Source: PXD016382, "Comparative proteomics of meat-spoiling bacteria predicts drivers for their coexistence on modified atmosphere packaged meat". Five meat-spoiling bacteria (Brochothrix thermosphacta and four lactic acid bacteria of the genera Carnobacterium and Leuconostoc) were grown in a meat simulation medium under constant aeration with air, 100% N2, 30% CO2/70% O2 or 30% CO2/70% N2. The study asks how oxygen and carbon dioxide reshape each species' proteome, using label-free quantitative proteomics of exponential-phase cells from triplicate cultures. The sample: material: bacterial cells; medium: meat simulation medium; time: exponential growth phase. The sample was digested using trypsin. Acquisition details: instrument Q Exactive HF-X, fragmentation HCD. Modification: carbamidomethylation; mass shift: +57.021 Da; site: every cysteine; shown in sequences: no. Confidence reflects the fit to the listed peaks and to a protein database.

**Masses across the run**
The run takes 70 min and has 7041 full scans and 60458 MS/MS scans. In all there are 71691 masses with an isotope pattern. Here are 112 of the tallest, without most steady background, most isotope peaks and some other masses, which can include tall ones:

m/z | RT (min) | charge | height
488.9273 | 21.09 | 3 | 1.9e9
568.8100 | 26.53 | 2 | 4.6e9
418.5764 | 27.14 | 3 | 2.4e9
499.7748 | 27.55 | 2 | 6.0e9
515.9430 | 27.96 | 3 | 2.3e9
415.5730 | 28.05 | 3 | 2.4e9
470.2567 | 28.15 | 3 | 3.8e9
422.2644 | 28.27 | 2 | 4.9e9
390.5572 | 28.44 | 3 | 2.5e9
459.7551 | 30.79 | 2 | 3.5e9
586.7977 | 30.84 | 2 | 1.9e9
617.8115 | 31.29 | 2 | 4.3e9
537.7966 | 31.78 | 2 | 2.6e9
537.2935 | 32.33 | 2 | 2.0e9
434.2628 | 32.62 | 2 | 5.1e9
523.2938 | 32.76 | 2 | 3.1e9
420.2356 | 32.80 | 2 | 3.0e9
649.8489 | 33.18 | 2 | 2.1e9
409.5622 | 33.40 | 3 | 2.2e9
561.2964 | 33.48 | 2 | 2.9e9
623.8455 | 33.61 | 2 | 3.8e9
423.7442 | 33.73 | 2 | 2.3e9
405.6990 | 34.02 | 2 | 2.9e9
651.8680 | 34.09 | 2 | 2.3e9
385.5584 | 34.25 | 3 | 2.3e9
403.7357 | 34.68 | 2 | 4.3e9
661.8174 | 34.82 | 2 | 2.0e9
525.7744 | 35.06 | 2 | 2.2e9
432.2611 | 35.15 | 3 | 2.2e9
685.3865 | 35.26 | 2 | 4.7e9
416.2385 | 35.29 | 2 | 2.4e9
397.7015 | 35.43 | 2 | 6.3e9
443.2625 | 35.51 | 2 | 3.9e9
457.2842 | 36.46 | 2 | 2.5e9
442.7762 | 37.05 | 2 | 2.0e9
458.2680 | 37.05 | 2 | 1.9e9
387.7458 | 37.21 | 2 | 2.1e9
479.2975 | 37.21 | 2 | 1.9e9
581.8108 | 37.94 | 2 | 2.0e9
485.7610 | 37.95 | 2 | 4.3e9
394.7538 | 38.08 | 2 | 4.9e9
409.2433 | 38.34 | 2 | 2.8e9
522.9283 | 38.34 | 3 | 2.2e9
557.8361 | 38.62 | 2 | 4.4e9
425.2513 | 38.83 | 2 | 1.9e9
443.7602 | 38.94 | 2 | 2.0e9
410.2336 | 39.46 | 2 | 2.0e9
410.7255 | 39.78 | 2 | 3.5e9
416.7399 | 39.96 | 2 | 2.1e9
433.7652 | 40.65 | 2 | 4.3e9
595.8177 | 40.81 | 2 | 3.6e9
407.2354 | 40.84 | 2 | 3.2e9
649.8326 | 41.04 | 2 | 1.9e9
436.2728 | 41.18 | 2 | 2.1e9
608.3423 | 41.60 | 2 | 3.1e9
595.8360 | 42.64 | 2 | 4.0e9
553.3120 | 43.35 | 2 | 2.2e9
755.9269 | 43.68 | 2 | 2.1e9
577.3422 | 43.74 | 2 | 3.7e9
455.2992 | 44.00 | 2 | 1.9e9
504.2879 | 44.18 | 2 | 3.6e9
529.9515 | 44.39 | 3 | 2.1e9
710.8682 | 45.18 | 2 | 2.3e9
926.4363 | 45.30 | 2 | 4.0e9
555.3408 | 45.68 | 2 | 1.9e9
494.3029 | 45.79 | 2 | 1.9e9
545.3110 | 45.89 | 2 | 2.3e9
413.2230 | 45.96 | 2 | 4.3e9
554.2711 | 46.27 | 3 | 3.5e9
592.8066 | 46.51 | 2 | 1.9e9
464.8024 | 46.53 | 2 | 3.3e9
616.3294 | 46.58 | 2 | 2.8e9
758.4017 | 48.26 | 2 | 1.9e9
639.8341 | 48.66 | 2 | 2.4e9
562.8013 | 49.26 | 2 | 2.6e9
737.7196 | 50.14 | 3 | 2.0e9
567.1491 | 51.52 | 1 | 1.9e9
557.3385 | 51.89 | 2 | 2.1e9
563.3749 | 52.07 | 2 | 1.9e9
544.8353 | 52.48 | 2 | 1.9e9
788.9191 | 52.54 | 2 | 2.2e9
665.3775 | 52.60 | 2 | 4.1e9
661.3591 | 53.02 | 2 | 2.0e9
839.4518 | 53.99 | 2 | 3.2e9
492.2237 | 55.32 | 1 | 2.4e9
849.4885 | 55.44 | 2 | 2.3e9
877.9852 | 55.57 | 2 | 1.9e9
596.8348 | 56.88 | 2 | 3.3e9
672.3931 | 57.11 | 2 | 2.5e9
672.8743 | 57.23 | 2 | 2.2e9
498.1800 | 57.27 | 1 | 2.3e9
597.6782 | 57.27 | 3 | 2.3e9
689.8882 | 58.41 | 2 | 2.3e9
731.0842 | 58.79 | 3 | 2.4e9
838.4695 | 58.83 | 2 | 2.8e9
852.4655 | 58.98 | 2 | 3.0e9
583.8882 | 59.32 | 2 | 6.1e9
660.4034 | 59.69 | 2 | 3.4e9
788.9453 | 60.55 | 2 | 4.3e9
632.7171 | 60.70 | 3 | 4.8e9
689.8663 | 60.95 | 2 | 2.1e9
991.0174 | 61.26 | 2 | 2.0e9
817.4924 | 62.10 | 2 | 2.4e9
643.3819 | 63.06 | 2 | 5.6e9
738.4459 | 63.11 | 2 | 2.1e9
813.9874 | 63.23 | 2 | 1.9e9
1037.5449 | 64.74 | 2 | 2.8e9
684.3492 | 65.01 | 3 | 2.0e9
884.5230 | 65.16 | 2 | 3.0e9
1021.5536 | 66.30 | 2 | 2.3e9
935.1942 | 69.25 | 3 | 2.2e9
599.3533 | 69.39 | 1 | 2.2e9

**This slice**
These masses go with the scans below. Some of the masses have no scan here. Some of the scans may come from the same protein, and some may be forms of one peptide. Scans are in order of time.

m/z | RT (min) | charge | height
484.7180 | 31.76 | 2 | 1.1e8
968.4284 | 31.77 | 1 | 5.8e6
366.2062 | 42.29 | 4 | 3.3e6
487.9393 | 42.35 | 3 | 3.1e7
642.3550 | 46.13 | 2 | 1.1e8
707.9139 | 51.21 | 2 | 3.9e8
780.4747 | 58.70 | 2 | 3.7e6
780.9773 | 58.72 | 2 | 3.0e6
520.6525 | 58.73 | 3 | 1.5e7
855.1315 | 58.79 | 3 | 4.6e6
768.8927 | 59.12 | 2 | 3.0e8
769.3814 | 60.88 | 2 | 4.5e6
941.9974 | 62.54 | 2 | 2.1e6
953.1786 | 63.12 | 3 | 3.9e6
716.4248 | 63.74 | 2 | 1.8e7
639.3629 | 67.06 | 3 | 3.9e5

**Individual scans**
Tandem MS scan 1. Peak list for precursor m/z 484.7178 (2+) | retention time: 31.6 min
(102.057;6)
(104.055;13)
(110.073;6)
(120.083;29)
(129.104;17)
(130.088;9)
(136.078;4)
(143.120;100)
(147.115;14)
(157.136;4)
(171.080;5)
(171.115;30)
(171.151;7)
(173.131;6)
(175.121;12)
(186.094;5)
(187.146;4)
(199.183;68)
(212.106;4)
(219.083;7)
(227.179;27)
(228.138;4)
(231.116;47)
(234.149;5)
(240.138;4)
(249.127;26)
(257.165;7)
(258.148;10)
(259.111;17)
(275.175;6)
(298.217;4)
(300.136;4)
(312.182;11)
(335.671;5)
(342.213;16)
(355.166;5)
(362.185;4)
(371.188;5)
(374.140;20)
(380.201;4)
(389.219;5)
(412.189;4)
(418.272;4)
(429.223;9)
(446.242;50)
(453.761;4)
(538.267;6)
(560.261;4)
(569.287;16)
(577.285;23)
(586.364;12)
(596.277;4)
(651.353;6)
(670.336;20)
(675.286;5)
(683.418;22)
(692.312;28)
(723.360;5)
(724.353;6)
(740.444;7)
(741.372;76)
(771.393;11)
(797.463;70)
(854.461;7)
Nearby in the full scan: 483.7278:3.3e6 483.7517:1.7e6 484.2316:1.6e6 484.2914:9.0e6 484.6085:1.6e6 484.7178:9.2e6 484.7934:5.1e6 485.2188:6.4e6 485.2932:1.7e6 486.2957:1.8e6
Labelled peaks: 147.115 = y1, 275.175 = y2, 389.219 = y3, 446.242 = y4, 577.285 = y5, 692.312 = y6, 129.104 = y1-H2O, 130.088 = y1-NH3, 257.165 = y2-H2O, 258.148 = y2-NH3, 560.261 = y5-NH3, 675.286 = y6-NH3, 259.111 = b2-H2O, 374.140 = b3-H2O, 102.057 = a1, 249.127 = a2, 300.136 = int(GNQ), 104.055 = immonium M, 120.083 = immonium F
Proposed peptide: EFDMGNQK
Assignment confidence: 99%

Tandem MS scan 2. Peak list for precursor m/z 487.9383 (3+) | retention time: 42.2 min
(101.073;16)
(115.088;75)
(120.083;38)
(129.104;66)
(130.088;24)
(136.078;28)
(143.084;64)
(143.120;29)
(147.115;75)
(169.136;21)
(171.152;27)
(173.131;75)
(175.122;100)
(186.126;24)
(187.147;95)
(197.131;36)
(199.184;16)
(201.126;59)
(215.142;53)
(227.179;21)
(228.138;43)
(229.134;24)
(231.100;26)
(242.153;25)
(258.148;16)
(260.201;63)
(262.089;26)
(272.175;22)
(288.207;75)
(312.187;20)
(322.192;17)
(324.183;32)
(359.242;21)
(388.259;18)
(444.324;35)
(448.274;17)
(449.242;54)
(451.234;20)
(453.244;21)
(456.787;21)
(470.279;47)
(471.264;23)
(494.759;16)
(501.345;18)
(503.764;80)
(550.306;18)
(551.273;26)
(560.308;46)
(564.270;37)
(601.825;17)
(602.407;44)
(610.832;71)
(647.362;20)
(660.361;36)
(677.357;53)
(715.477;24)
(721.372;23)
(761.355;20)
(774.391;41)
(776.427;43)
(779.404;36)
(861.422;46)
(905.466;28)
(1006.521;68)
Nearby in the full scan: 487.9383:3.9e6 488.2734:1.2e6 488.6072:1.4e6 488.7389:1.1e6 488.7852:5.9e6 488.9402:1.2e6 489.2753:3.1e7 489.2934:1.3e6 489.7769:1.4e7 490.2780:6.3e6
Labelled peaks: 175.122 = y1, 449.242 = y3, 564.270 = y4, 677.357 = y5, 776.427 = y6, 905.466 = y7, 453.244 = y7++, 1006.521 = y8, 503.764 = y8++, 560.308 = y9++, 610.832 = y10++, 660.361 = y11++, 143.084 = b2, 242.153 = b3, 494.759 = y8-H2O++, 601.825 = y10-H2O++, 115.088 = a2
Proposed peptide: AAVTITEVIDHHR
Assignment confidence: 99%

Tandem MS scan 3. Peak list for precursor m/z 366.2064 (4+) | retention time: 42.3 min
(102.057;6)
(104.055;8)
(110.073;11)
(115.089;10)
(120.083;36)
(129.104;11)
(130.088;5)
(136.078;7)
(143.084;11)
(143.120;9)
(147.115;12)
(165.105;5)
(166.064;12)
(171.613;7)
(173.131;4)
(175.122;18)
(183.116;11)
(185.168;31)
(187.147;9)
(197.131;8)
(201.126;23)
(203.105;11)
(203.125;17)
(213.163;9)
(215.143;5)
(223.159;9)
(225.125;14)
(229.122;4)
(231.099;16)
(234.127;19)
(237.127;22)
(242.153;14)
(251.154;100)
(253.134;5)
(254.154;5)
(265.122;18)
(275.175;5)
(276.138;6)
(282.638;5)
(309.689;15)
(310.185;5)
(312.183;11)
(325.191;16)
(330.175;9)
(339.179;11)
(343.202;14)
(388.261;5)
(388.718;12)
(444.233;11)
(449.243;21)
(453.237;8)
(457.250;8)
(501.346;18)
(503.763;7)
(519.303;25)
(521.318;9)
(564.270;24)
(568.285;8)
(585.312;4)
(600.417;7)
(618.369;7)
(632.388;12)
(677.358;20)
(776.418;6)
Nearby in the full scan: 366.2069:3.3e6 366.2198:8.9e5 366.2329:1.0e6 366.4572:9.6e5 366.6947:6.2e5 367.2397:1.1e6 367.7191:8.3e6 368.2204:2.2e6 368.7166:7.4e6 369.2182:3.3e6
The same neutral mass as scan 2, in a different charge state and at about the same time. The peaks in common include scan 2's b3, y1, y3, y4, y5, y6, y7++ and y8++.
Labelled peaks: 175.122 = y1, 312.183 = y2, 449.243 = y3, 225.125 = y3++, 564.270 = y4, 282.638 = y4++, 677.358 = y5, 339.179 = y5++, 776.418 = y6, 388.718 = y6++, 453.237 = y7++, 503.763 = y8++, 143.084 = b2, 242.153 = b3, 343.202 = b4, 330.175 = y5-H2O++, 444.233 = y7-H2O++, 325.191 = b4-H2O, 115.089 = a2, 102.057 = immonium E, 110.073 = immonium H
Proposed peptide: AAVTITEVIDHHR
Assignment confidence: 99%

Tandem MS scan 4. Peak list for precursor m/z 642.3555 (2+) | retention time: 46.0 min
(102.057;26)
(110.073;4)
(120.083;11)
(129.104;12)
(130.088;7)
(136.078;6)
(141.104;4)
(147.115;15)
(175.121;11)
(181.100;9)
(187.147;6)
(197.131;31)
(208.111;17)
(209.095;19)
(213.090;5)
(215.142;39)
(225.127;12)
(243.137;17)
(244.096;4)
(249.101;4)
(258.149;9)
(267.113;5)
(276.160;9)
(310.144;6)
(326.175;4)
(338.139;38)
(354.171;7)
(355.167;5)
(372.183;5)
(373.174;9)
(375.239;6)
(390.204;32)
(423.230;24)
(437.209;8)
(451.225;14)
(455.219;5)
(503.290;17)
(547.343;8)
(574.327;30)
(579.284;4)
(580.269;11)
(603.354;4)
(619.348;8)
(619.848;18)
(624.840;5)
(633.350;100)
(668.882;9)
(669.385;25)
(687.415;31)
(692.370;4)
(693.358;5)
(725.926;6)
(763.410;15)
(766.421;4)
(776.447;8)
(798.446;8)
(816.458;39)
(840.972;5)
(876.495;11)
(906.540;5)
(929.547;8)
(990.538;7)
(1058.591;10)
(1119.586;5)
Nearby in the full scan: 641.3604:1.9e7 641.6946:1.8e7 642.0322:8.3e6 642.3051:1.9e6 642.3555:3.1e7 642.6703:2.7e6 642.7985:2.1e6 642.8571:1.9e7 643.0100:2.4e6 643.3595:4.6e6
Labelled peaks: 147.115 = y1, 276.160 = y2, 390.204 = y3, 503.290 = y4, 574.327 = y5, 687.415 = y6, 816.458 = y7, 929.547 = y8, 1058.591 = y9, 355.167 = b3, 129.104 = y1-H2O, 130.088 = y1-NH3, 258.149 = y2-H2O, 373.174 = y3-NH3, 798.446 = y7-H2O, 208.111 = b2-H2O, 209.095 = b2-NH3, 338.139 = b3-NH3, 451.225 = b4-NH3, 579.284 = b5-H2O, 580.269 = b5-NH3, 692.370 = b6-H2O, 693.358 = b6-NH3, 763.410 = b7-H2O, 876.495 = b8-H2O, 990.538 = b9-H2O, 1119.586 = b10-H2O, 633.350 = precursor-H2O++, 215.142 = int(EI-CO), 225.127 = int(EI-H2O), 243.137 = int(EI), 244.096 = int(NE), 354.171 = int(EIE-H2O), 372.183 = int(EIE), 102.057 = immonium E
Proposed peptide: QPEIELAINEK
Assignment confidence: 99%

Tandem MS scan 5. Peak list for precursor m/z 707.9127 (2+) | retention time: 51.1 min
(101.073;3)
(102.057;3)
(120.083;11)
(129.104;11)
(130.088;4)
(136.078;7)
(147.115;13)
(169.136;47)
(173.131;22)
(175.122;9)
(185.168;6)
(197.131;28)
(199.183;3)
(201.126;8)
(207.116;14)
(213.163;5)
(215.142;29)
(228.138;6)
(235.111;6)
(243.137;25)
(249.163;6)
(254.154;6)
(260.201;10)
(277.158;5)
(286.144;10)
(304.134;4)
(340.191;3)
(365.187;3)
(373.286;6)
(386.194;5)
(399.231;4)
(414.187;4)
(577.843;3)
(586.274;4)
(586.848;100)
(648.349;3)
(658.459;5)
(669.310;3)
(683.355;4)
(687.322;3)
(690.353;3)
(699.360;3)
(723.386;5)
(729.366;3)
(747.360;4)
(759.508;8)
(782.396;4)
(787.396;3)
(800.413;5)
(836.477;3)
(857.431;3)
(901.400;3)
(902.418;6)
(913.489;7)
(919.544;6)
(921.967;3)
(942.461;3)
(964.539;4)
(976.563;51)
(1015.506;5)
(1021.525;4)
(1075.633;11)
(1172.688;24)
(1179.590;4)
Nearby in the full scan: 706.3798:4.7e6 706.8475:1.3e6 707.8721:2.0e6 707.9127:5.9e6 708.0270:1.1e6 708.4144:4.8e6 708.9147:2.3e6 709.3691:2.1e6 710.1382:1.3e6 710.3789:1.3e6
Labelled peaks: 147.115 = y1, 260.201 = y2, 373.286 = y3, 658.459 = y6, 759.508 = y7, 919.544 = y8, 976.563 = y9, 1075.633 = y10, 1172.688 = y11, 586.848 = y11++, 243.137 = b2, 340.191 = b3, 129.104 = y1-H2O, 130.088 = y1-NH3, 577.843 = y11-H2O++, 215.142 = a2, 169.136 = int(PV-CO), 197.131 = int(PV), 254.154 = int(PVG), 414.187 = int(PVGC), 586.274 = int(PVGCTA), 102.057 = immonium E
Proposed peptide: IEPVGCTATIILK
Assignment confidence: 99%

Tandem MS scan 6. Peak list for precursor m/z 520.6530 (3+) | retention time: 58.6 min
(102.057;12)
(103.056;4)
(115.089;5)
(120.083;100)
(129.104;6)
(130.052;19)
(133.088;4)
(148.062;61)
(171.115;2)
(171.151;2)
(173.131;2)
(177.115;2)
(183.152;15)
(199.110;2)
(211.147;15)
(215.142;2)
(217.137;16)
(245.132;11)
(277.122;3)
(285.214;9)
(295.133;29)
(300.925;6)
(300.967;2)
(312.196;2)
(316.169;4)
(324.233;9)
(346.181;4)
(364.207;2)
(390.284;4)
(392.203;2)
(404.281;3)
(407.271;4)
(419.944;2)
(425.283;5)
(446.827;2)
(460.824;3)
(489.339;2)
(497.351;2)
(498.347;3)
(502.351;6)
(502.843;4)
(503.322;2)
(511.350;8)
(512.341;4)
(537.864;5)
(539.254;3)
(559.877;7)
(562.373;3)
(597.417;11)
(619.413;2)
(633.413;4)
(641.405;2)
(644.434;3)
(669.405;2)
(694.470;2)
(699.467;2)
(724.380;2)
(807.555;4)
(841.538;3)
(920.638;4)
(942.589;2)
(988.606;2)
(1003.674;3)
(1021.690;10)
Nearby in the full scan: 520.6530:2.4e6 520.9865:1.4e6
Labelled peaks: 148.062 = y1, 295.133 = y2, 539.254 = y4, 129.104 = b2++, 498.347 = b4, 597.417 = b5, 694.470 = b6, 807.555 = b7, 404.281 = b7++, 920.638 = b8, 460.824 = b8++, 1021.690 = b9, 511.350 = b9++, 559.877 = b10++, 633.413 = b11++, 130.052 = y1-H2O, 277.122 = y2-H2O, 1003.674 = b9-H2O, 171.115 = int(TP-CO), 183.152 = int(PI-CO), 199.110 = int(TP), 211.147 = int(PI), 215.142 = int(IT), 217.137 = int(PF-CO), 245.132 = int(PF), 312.196 = int(ITP), 324.233 = int(PII), 346.181 = int(TPF), 392.203 = int(PFF), 425.283 = int(PIIT), 669.405 = int(PIITPF), 102.057 = immonium E, 120.083 = immonium F
Proposed peptide: KKQIVPIITPFFE
Assignment confidence: 99%

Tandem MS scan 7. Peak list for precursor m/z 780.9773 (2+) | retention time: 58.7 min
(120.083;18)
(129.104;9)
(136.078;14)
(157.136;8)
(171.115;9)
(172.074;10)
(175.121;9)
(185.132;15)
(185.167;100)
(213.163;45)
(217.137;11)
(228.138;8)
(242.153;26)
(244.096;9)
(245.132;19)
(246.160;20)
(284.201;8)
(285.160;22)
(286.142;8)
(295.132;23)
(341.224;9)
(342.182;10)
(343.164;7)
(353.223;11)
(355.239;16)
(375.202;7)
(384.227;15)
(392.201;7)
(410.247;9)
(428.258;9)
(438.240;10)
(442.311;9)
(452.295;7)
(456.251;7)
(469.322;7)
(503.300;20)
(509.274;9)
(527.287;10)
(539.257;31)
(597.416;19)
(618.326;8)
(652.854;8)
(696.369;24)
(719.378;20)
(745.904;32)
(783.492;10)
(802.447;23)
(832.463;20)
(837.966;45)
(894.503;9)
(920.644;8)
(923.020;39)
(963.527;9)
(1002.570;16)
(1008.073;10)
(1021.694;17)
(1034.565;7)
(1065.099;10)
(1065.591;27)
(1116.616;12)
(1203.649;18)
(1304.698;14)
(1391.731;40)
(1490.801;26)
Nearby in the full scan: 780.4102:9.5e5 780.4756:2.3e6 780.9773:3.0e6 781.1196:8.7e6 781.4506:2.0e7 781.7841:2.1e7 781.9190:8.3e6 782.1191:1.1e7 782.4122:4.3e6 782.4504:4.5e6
Labelled peaks: 295.132 = y2, 539.257 = y4, 963.527 = y8, 597.416 = b5, 920.644 = b8, 1021.694 = b9, 120.083 = immonium F
Proposed peptide: KKQIVPIITPFFE selected as M+1
Assignment confidence: 70%

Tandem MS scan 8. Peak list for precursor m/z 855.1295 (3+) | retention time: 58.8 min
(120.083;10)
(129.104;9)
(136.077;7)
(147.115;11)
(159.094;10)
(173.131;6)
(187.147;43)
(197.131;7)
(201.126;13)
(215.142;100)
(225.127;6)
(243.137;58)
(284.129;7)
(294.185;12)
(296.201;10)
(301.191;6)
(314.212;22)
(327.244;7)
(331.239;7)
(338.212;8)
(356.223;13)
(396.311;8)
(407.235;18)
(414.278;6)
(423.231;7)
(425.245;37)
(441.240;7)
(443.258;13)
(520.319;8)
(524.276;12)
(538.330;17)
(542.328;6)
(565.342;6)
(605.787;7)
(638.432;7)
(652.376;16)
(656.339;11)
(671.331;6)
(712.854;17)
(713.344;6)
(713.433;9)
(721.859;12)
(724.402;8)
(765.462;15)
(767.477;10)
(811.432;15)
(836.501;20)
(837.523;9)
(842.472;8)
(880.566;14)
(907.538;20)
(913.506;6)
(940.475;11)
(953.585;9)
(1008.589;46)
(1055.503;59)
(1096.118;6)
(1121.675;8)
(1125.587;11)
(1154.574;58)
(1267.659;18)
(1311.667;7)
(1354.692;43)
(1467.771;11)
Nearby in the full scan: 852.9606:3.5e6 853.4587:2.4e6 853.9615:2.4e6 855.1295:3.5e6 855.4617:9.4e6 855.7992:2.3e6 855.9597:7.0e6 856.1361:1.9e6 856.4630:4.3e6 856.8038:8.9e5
Labelled peaks: 147.115 = y1, 331.239 = y3, 565.342 = y5, 652.376 = y6, 765.462 = y7, 836.501 = y8, 907.538 = y9, 1008.589 = y10, 1121.675 = y11, 215.142 = b2, 314.212 = b3, 913.506 = b8, 1125.587 = b10, 671.331 = b12++, 721.859 = b13++, 129.104 = y1-H2O, 197.131 = b2-H2O, 296.201 = b3-H2O, 712.854 = b13-H2O++, 713.344 = b13-NH3++, 187.147 = a2, 173.131 = int(LS-CO), 201.126 = int(LS), 120.083 = immonium F, 136.077 = immonium Y
Proposed peptide: TLVFGH(+15.99)KNPDTDTITAALSYAALK
Assignment confidence: 65%

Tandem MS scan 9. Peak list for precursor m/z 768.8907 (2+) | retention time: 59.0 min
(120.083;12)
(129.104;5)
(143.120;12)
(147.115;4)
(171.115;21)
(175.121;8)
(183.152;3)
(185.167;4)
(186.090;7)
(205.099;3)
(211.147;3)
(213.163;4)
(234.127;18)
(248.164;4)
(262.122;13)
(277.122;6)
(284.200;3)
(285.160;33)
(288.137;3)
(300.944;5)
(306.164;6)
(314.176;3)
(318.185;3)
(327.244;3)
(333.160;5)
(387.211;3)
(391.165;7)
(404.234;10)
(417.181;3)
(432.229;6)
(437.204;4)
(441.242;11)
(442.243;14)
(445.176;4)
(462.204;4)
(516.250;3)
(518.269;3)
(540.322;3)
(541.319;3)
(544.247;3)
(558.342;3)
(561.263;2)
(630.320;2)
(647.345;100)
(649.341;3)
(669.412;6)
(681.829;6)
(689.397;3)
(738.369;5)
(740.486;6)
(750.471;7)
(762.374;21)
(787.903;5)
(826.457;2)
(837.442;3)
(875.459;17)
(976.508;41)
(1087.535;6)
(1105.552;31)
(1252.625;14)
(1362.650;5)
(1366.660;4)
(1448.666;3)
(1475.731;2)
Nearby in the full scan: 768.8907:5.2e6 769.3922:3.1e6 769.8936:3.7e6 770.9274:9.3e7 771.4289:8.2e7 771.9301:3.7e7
Labelled peaks: 175.121 = y1, 306.164 = y2, 437.204 = y3, 647.345 = y5, 762.374 = y6, 875.459 = y7, 976.508 = y8, 1105.552 = y9, 1252.625 = y10, 1366.660 = y11, 171.115 = b2, 285.160 = b3, 432.229 = b4, 1362.650 = b12, 630.320 = y5-NH3, 1087.535 = y9-H2O, 544.247 = b5-NH3, 143.120 = a2, 404.234 = a4, 183.152 = int(PL-CO), 186.090 = int(AN), 211.147 = int(PL), 234.127 = int(NF-CO), 262.122 = int(NF), 277.122 = int(FE), 333.160 = int(ANF), 391.165 = int(NFE), 462.204 = int(ANFE), 120.083 = immonium F
Proposed peptide: VANFETLDPLMMR
Assignment confidence: 99%

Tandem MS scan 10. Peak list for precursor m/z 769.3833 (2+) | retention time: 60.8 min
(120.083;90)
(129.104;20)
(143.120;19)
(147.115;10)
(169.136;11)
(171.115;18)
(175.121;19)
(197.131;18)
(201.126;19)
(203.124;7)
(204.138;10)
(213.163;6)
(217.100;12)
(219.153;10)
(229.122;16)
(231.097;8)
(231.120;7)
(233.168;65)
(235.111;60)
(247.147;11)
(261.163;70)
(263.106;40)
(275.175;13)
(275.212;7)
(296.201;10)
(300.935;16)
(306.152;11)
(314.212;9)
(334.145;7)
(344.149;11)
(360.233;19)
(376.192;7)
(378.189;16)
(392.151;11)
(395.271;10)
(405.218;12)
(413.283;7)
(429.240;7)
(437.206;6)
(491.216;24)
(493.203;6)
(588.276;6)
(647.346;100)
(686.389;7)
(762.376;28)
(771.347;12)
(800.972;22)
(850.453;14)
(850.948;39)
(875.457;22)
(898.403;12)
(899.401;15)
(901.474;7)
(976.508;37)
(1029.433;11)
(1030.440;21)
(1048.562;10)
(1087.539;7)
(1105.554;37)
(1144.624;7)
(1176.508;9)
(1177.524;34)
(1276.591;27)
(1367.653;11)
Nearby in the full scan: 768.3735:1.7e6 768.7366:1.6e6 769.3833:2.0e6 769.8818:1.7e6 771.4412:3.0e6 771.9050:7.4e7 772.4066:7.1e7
Compared with scan 9, this peptide measures about 0.99 Da heavier. The peaks in common include that scan's b2, y1, y3, y5, y6, y7, y8 and y9. Moved by the same mass: that scan's y11 to 1367.653.
Labelled peaks: 175.121 = y1, 437.206 = y3, 647.346 = y5, 762.376 = y6, 875.457 = y7, 976.508 = y8, 1105.554 = y9, 1367.653 = y11, 171.115 = b2, 1087.539 = y9-H2O, 143.120 = a2, 334.145 = int(AN(+0.98)F), 392.151 = int(N(+0.98)FE), 493.203 = int(N(+0.98)FET), 120.083 = immonium F
Proposed peptide: VAN(+0.98)FETLDPLMMR
Assignment confidence: 98%

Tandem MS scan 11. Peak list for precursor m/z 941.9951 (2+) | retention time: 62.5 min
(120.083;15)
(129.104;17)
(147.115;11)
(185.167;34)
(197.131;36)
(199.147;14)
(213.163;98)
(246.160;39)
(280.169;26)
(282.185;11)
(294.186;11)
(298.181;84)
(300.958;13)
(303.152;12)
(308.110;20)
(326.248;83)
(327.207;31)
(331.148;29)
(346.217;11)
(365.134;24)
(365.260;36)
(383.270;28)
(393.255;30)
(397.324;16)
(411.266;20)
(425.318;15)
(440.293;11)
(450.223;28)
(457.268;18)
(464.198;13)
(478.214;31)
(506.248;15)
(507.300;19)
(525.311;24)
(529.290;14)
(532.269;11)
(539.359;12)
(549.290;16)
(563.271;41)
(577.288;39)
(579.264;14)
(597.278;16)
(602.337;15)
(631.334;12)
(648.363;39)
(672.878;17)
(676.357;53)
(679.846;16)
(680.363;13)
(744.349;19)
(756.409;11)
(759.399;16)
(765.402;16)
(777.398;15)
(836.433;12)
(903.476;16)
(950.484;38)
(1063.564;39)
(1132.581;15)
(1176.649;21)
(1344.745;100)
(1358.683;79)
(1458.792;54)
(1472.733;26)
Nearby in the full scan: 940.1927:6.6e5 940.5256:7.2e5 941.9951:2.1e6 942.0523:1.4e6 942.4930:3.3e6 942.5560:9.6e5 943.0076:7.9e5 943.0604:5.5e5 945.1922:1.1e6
Labelled peaks: 147.115 = y1, 294.186 = y2, 756.409 = y6, 903.476 = y7, 1132.581 = y9, 1358.683 = y11, 679.846 = y11++, 1472.733 = y12, 197.131 = b2, 298.181 = b3, 411.266 = b4, 525.311 = b5, 129.104 = y1-H2O, 280.169 = b3-H2O, 393.255 = b4-H2O, 507.300 = b5-H2O, 383.270 = a4, 120.083 = immonium F
Proposed peptide: (+26.02)-LGTINPETQFALDYFK
Assignment confidence: 85%

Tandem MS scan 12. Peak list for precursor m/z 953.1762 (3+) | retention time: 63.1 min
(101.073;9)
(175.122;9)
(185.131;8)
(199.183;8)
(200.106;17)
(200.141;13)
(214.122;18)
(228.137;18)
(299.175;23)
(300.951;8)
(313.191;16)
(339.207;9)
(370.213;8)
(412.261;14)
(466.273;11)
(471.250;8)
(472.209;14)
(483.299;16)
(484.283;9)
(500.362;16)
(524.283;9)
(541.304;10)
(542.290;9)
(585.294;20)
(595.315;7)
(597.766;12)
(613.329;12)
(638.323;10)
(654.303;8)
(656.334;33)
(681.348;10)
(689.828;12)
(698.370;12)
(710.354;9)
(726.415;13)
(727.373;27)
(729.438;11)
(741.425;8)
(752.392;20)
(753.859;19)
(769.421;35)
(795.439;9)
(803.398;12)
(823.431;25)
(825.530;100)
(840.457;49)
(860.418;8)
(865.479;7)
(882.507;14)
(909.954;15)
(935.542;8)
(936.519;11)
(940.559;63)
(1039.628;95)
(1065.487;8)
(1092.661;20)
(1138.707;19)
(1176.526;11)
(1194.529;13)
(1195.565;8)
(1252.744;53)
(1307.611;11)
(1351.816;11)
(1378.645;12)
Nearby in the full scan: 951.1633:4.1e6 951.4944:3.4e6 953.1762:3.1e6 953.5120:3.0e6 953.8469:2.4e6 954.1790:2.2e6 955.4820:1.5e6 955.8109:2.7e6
Labelled peaks: 175.122 = y1, 500.362 = y4, 825.530 = y7, 940.559 = y8, 1039.628 = y9, 1138.707 = y10, 1252.744 = y11, 1351.816 = y12, 1065.487 = b9, 1194.529 = b10, 597.766 = b10++, 1307.611 = b11, 654.303 = b11++, 1378.645 = b12, 689.828 = b12++, 753.859 = b13++, 803.398 = b14++, 860.418 = b15++, 909.954 = b16++, 185.131 = int(IA), 200.106 = int(AQ), 200.141 = int(QV-CO), 214.122 = int(VN), 228.137 = int(QV), 299.175 = int(AQV), 313.191 = int(IAQ), 412.261 = int(IAQV), 101.073 = immonium Q
Proposed peptide: EFDM(+15.99)GNQKVEIAQVNVVDPLDVLIR
Assignment confidence: 99%

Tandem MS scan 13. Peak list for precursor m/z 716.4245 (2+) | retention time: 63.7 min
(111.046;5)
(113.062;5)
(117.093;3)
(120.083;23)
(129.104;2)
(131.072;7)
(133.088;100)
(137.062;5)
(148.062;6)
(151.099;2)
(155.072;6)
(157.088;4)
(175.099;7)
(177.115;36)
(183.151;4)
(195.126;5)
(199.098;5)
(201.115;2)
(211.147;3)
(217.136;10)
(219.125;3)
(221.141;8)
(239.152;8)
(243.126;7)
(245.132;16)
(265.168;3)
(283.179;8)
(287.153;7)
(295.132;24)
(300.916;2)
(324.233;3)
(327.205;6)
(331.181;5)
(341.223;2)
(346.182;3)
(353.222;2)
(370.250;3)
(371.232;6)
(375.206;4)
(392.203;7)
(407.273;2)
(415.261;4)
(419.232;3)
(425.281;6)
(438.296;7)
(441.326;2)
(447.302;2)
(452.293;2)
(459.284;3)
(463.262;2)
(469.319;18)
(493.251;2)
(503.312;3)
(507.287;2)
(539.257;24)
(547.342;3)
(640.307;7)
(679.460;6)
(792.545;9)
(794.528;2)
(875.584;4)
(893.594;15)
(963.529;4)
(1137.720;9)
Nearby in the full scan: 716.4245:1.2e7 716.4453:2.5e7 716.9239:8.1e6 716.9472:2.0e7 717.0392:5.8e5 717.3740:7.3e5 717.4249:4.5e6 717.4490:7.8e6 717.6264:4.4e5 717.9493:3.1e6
Relative to scan 6, the neutral mass is about 128.10 Da lighter. The peaks in common include that scan's y1, y2 and y4. Shifted by that mass: that scan's b4 to 370.250 (b3 here), b5 to 469.319 (b4 here), b7 to 679.460 (b6 here), b8 to 792.545 (b7 here), b9 to 893.594 (b8 here).
Labelled peaks: 148.062 = y1, 295.132 = y2, 539.257 = y4, 640.307 = y5, 963.529 = y8, 370.250 = b3, 469.319 = b4, 679.460 = b6, 792.545 = b7, 893.594 = b8, 447.302 = b8++, 1137.720 = b10, 239.152 = b2-H2O, 353.222 = b3-NH3, 452.293 = b4-NH3, 875.584 = b8-H2O, 438.296 = b8-H2O++, 441.326 = a4, 324.233 = int(PII), 341.223 = int(QIV), 346.182 = int(TPF), 392.203 = int(PFF), 425.281 = int(PIIT), 493.251 = int(TPFF), 120.083 = immonium F
Proposed peptide: KQIVPIITPFFE
Assignment confidence: 99%

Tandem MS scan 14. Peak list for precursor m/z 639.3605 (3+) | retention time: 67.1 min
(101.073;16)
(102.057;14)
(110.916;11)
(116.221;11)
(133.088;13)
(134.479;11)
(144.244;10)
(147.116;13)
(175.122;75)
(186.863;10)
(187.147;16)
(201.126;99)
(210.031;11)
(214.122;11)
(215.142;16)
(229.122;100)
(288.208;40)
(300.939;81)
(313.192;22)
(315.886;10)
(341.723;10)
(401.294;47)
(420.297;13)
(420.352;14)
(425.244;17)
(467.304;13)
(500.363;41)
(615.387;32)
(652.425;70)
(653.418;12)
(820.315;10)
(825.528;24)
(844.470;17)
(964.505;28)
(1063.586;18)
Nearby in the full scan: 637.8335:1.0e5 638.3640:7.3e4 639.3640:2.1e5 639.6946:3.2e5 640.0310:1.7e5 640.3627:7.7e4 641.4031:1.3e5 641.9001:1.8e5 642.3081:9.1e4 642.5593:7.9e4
Against scan 12, the neutral mass is about 941.45 Da lighter. Recurring here: scan 12's y1, y4 and y7.
Labelled peaks: 175.122 = y1, 288.208 = y2, 401.294 = y3, 500.363 = y4, 615.387 = y5, 825.528 = y7, 964.505 = y8, 1063.586 = y9, 844.470 = y15++, 229.122 = b2, 201.126 = a2, 214.122 = int(VN), 313.192 = int(IAQ), 425.244 = int(PLDV), 101.073 = immonium Q, 102.057 = immonium E
Proposed peptide: VEIAQVNVVDPLDVLIR + an aluminium ion in place of three protons (+23.958 Da) (site open)
Assignment confidence: 90%

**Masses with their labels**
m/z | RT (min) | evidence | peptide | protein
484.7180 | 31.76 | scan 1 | EFDMGNQK | inorganic diphosphatase (A0A1D2K153)
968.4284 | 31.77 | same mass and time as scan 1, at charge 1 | EFDMGNQK | inorganic diphosphatase (A0A1D2K153)
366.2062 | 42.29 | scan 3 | AAVTITEVIDHHR | inorganic diphosphatase (A0A1D2K153)
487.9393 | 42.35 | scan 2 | AAVTITEVIDHHR | inorganic diphosphatase (A0A1D2K153)
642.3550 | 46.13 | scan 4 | QPEIELAINEK | inorganic diphosphatase (A0A1D2K153)
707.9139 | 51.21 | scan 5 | IEPVGCTATIILK | inorganic diphosphatase (A0A1D2K153)
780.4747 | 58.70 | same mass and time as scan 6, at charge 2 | KKQIVPIITPFFE | inorganic diphosphatase (A0A1D2K153)
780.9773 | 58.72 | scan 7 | KKQIVPIITPFFE selected as M+1 (uncertain) | inorganic diphosphatase (A0A1D2K153), if the peptide is right
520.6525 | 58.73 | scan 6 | KKQIVPIITPFFE | inorganic diphosphatase (A0A1D2K153)
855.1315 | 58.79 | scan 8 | TLVFGH(+15.99)KNPDTDTITAALSYAALK (uncertain) | inorganic diphosphatase (A0A1D2K153), if the peptide is right
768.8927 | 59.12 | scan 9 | VANFETLDPLMMR | inorganic diphosphatase (A0A1D2K153)
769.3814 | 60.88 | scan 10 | VAN(+0.98)FETLDPLMMR | inorganic diphosphatase (A0A1D2K153)
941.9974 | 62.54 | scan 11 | (+26.02)-LGTINPETQFALDYFK | inorganic diphosphatase (A0A1D2K153)
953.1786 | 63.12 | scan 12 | EFDM(+15.99)GNQKVEIAQVNVVDPLDVLIR | inorganic diphosphatase (A0A1D2K153)
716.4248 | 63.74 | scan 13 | KQIVPIITPFFE | inorganic diphosphatase (A0A1D2K153)
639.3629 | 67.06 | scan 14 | VEIAQVNVVDPLDVLIR and an aluminium ion in place of three protons (+23.958 Da), position not fixed by the fragments | inorganic diphosphatase (A0A1D2K153)

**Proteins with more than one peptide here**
- Scans 1, 2, 3, 4, 5, 6, 9, 10, 11, 12, 13 and 14: 10 peptides of inorganic diphosphatase (CNY62_07405, A0A1D2K153). These scans cover residues 39-54, 87-125, 206-241 and 296-308 of its 308 residues. Scans 7 and 8 may belong here too.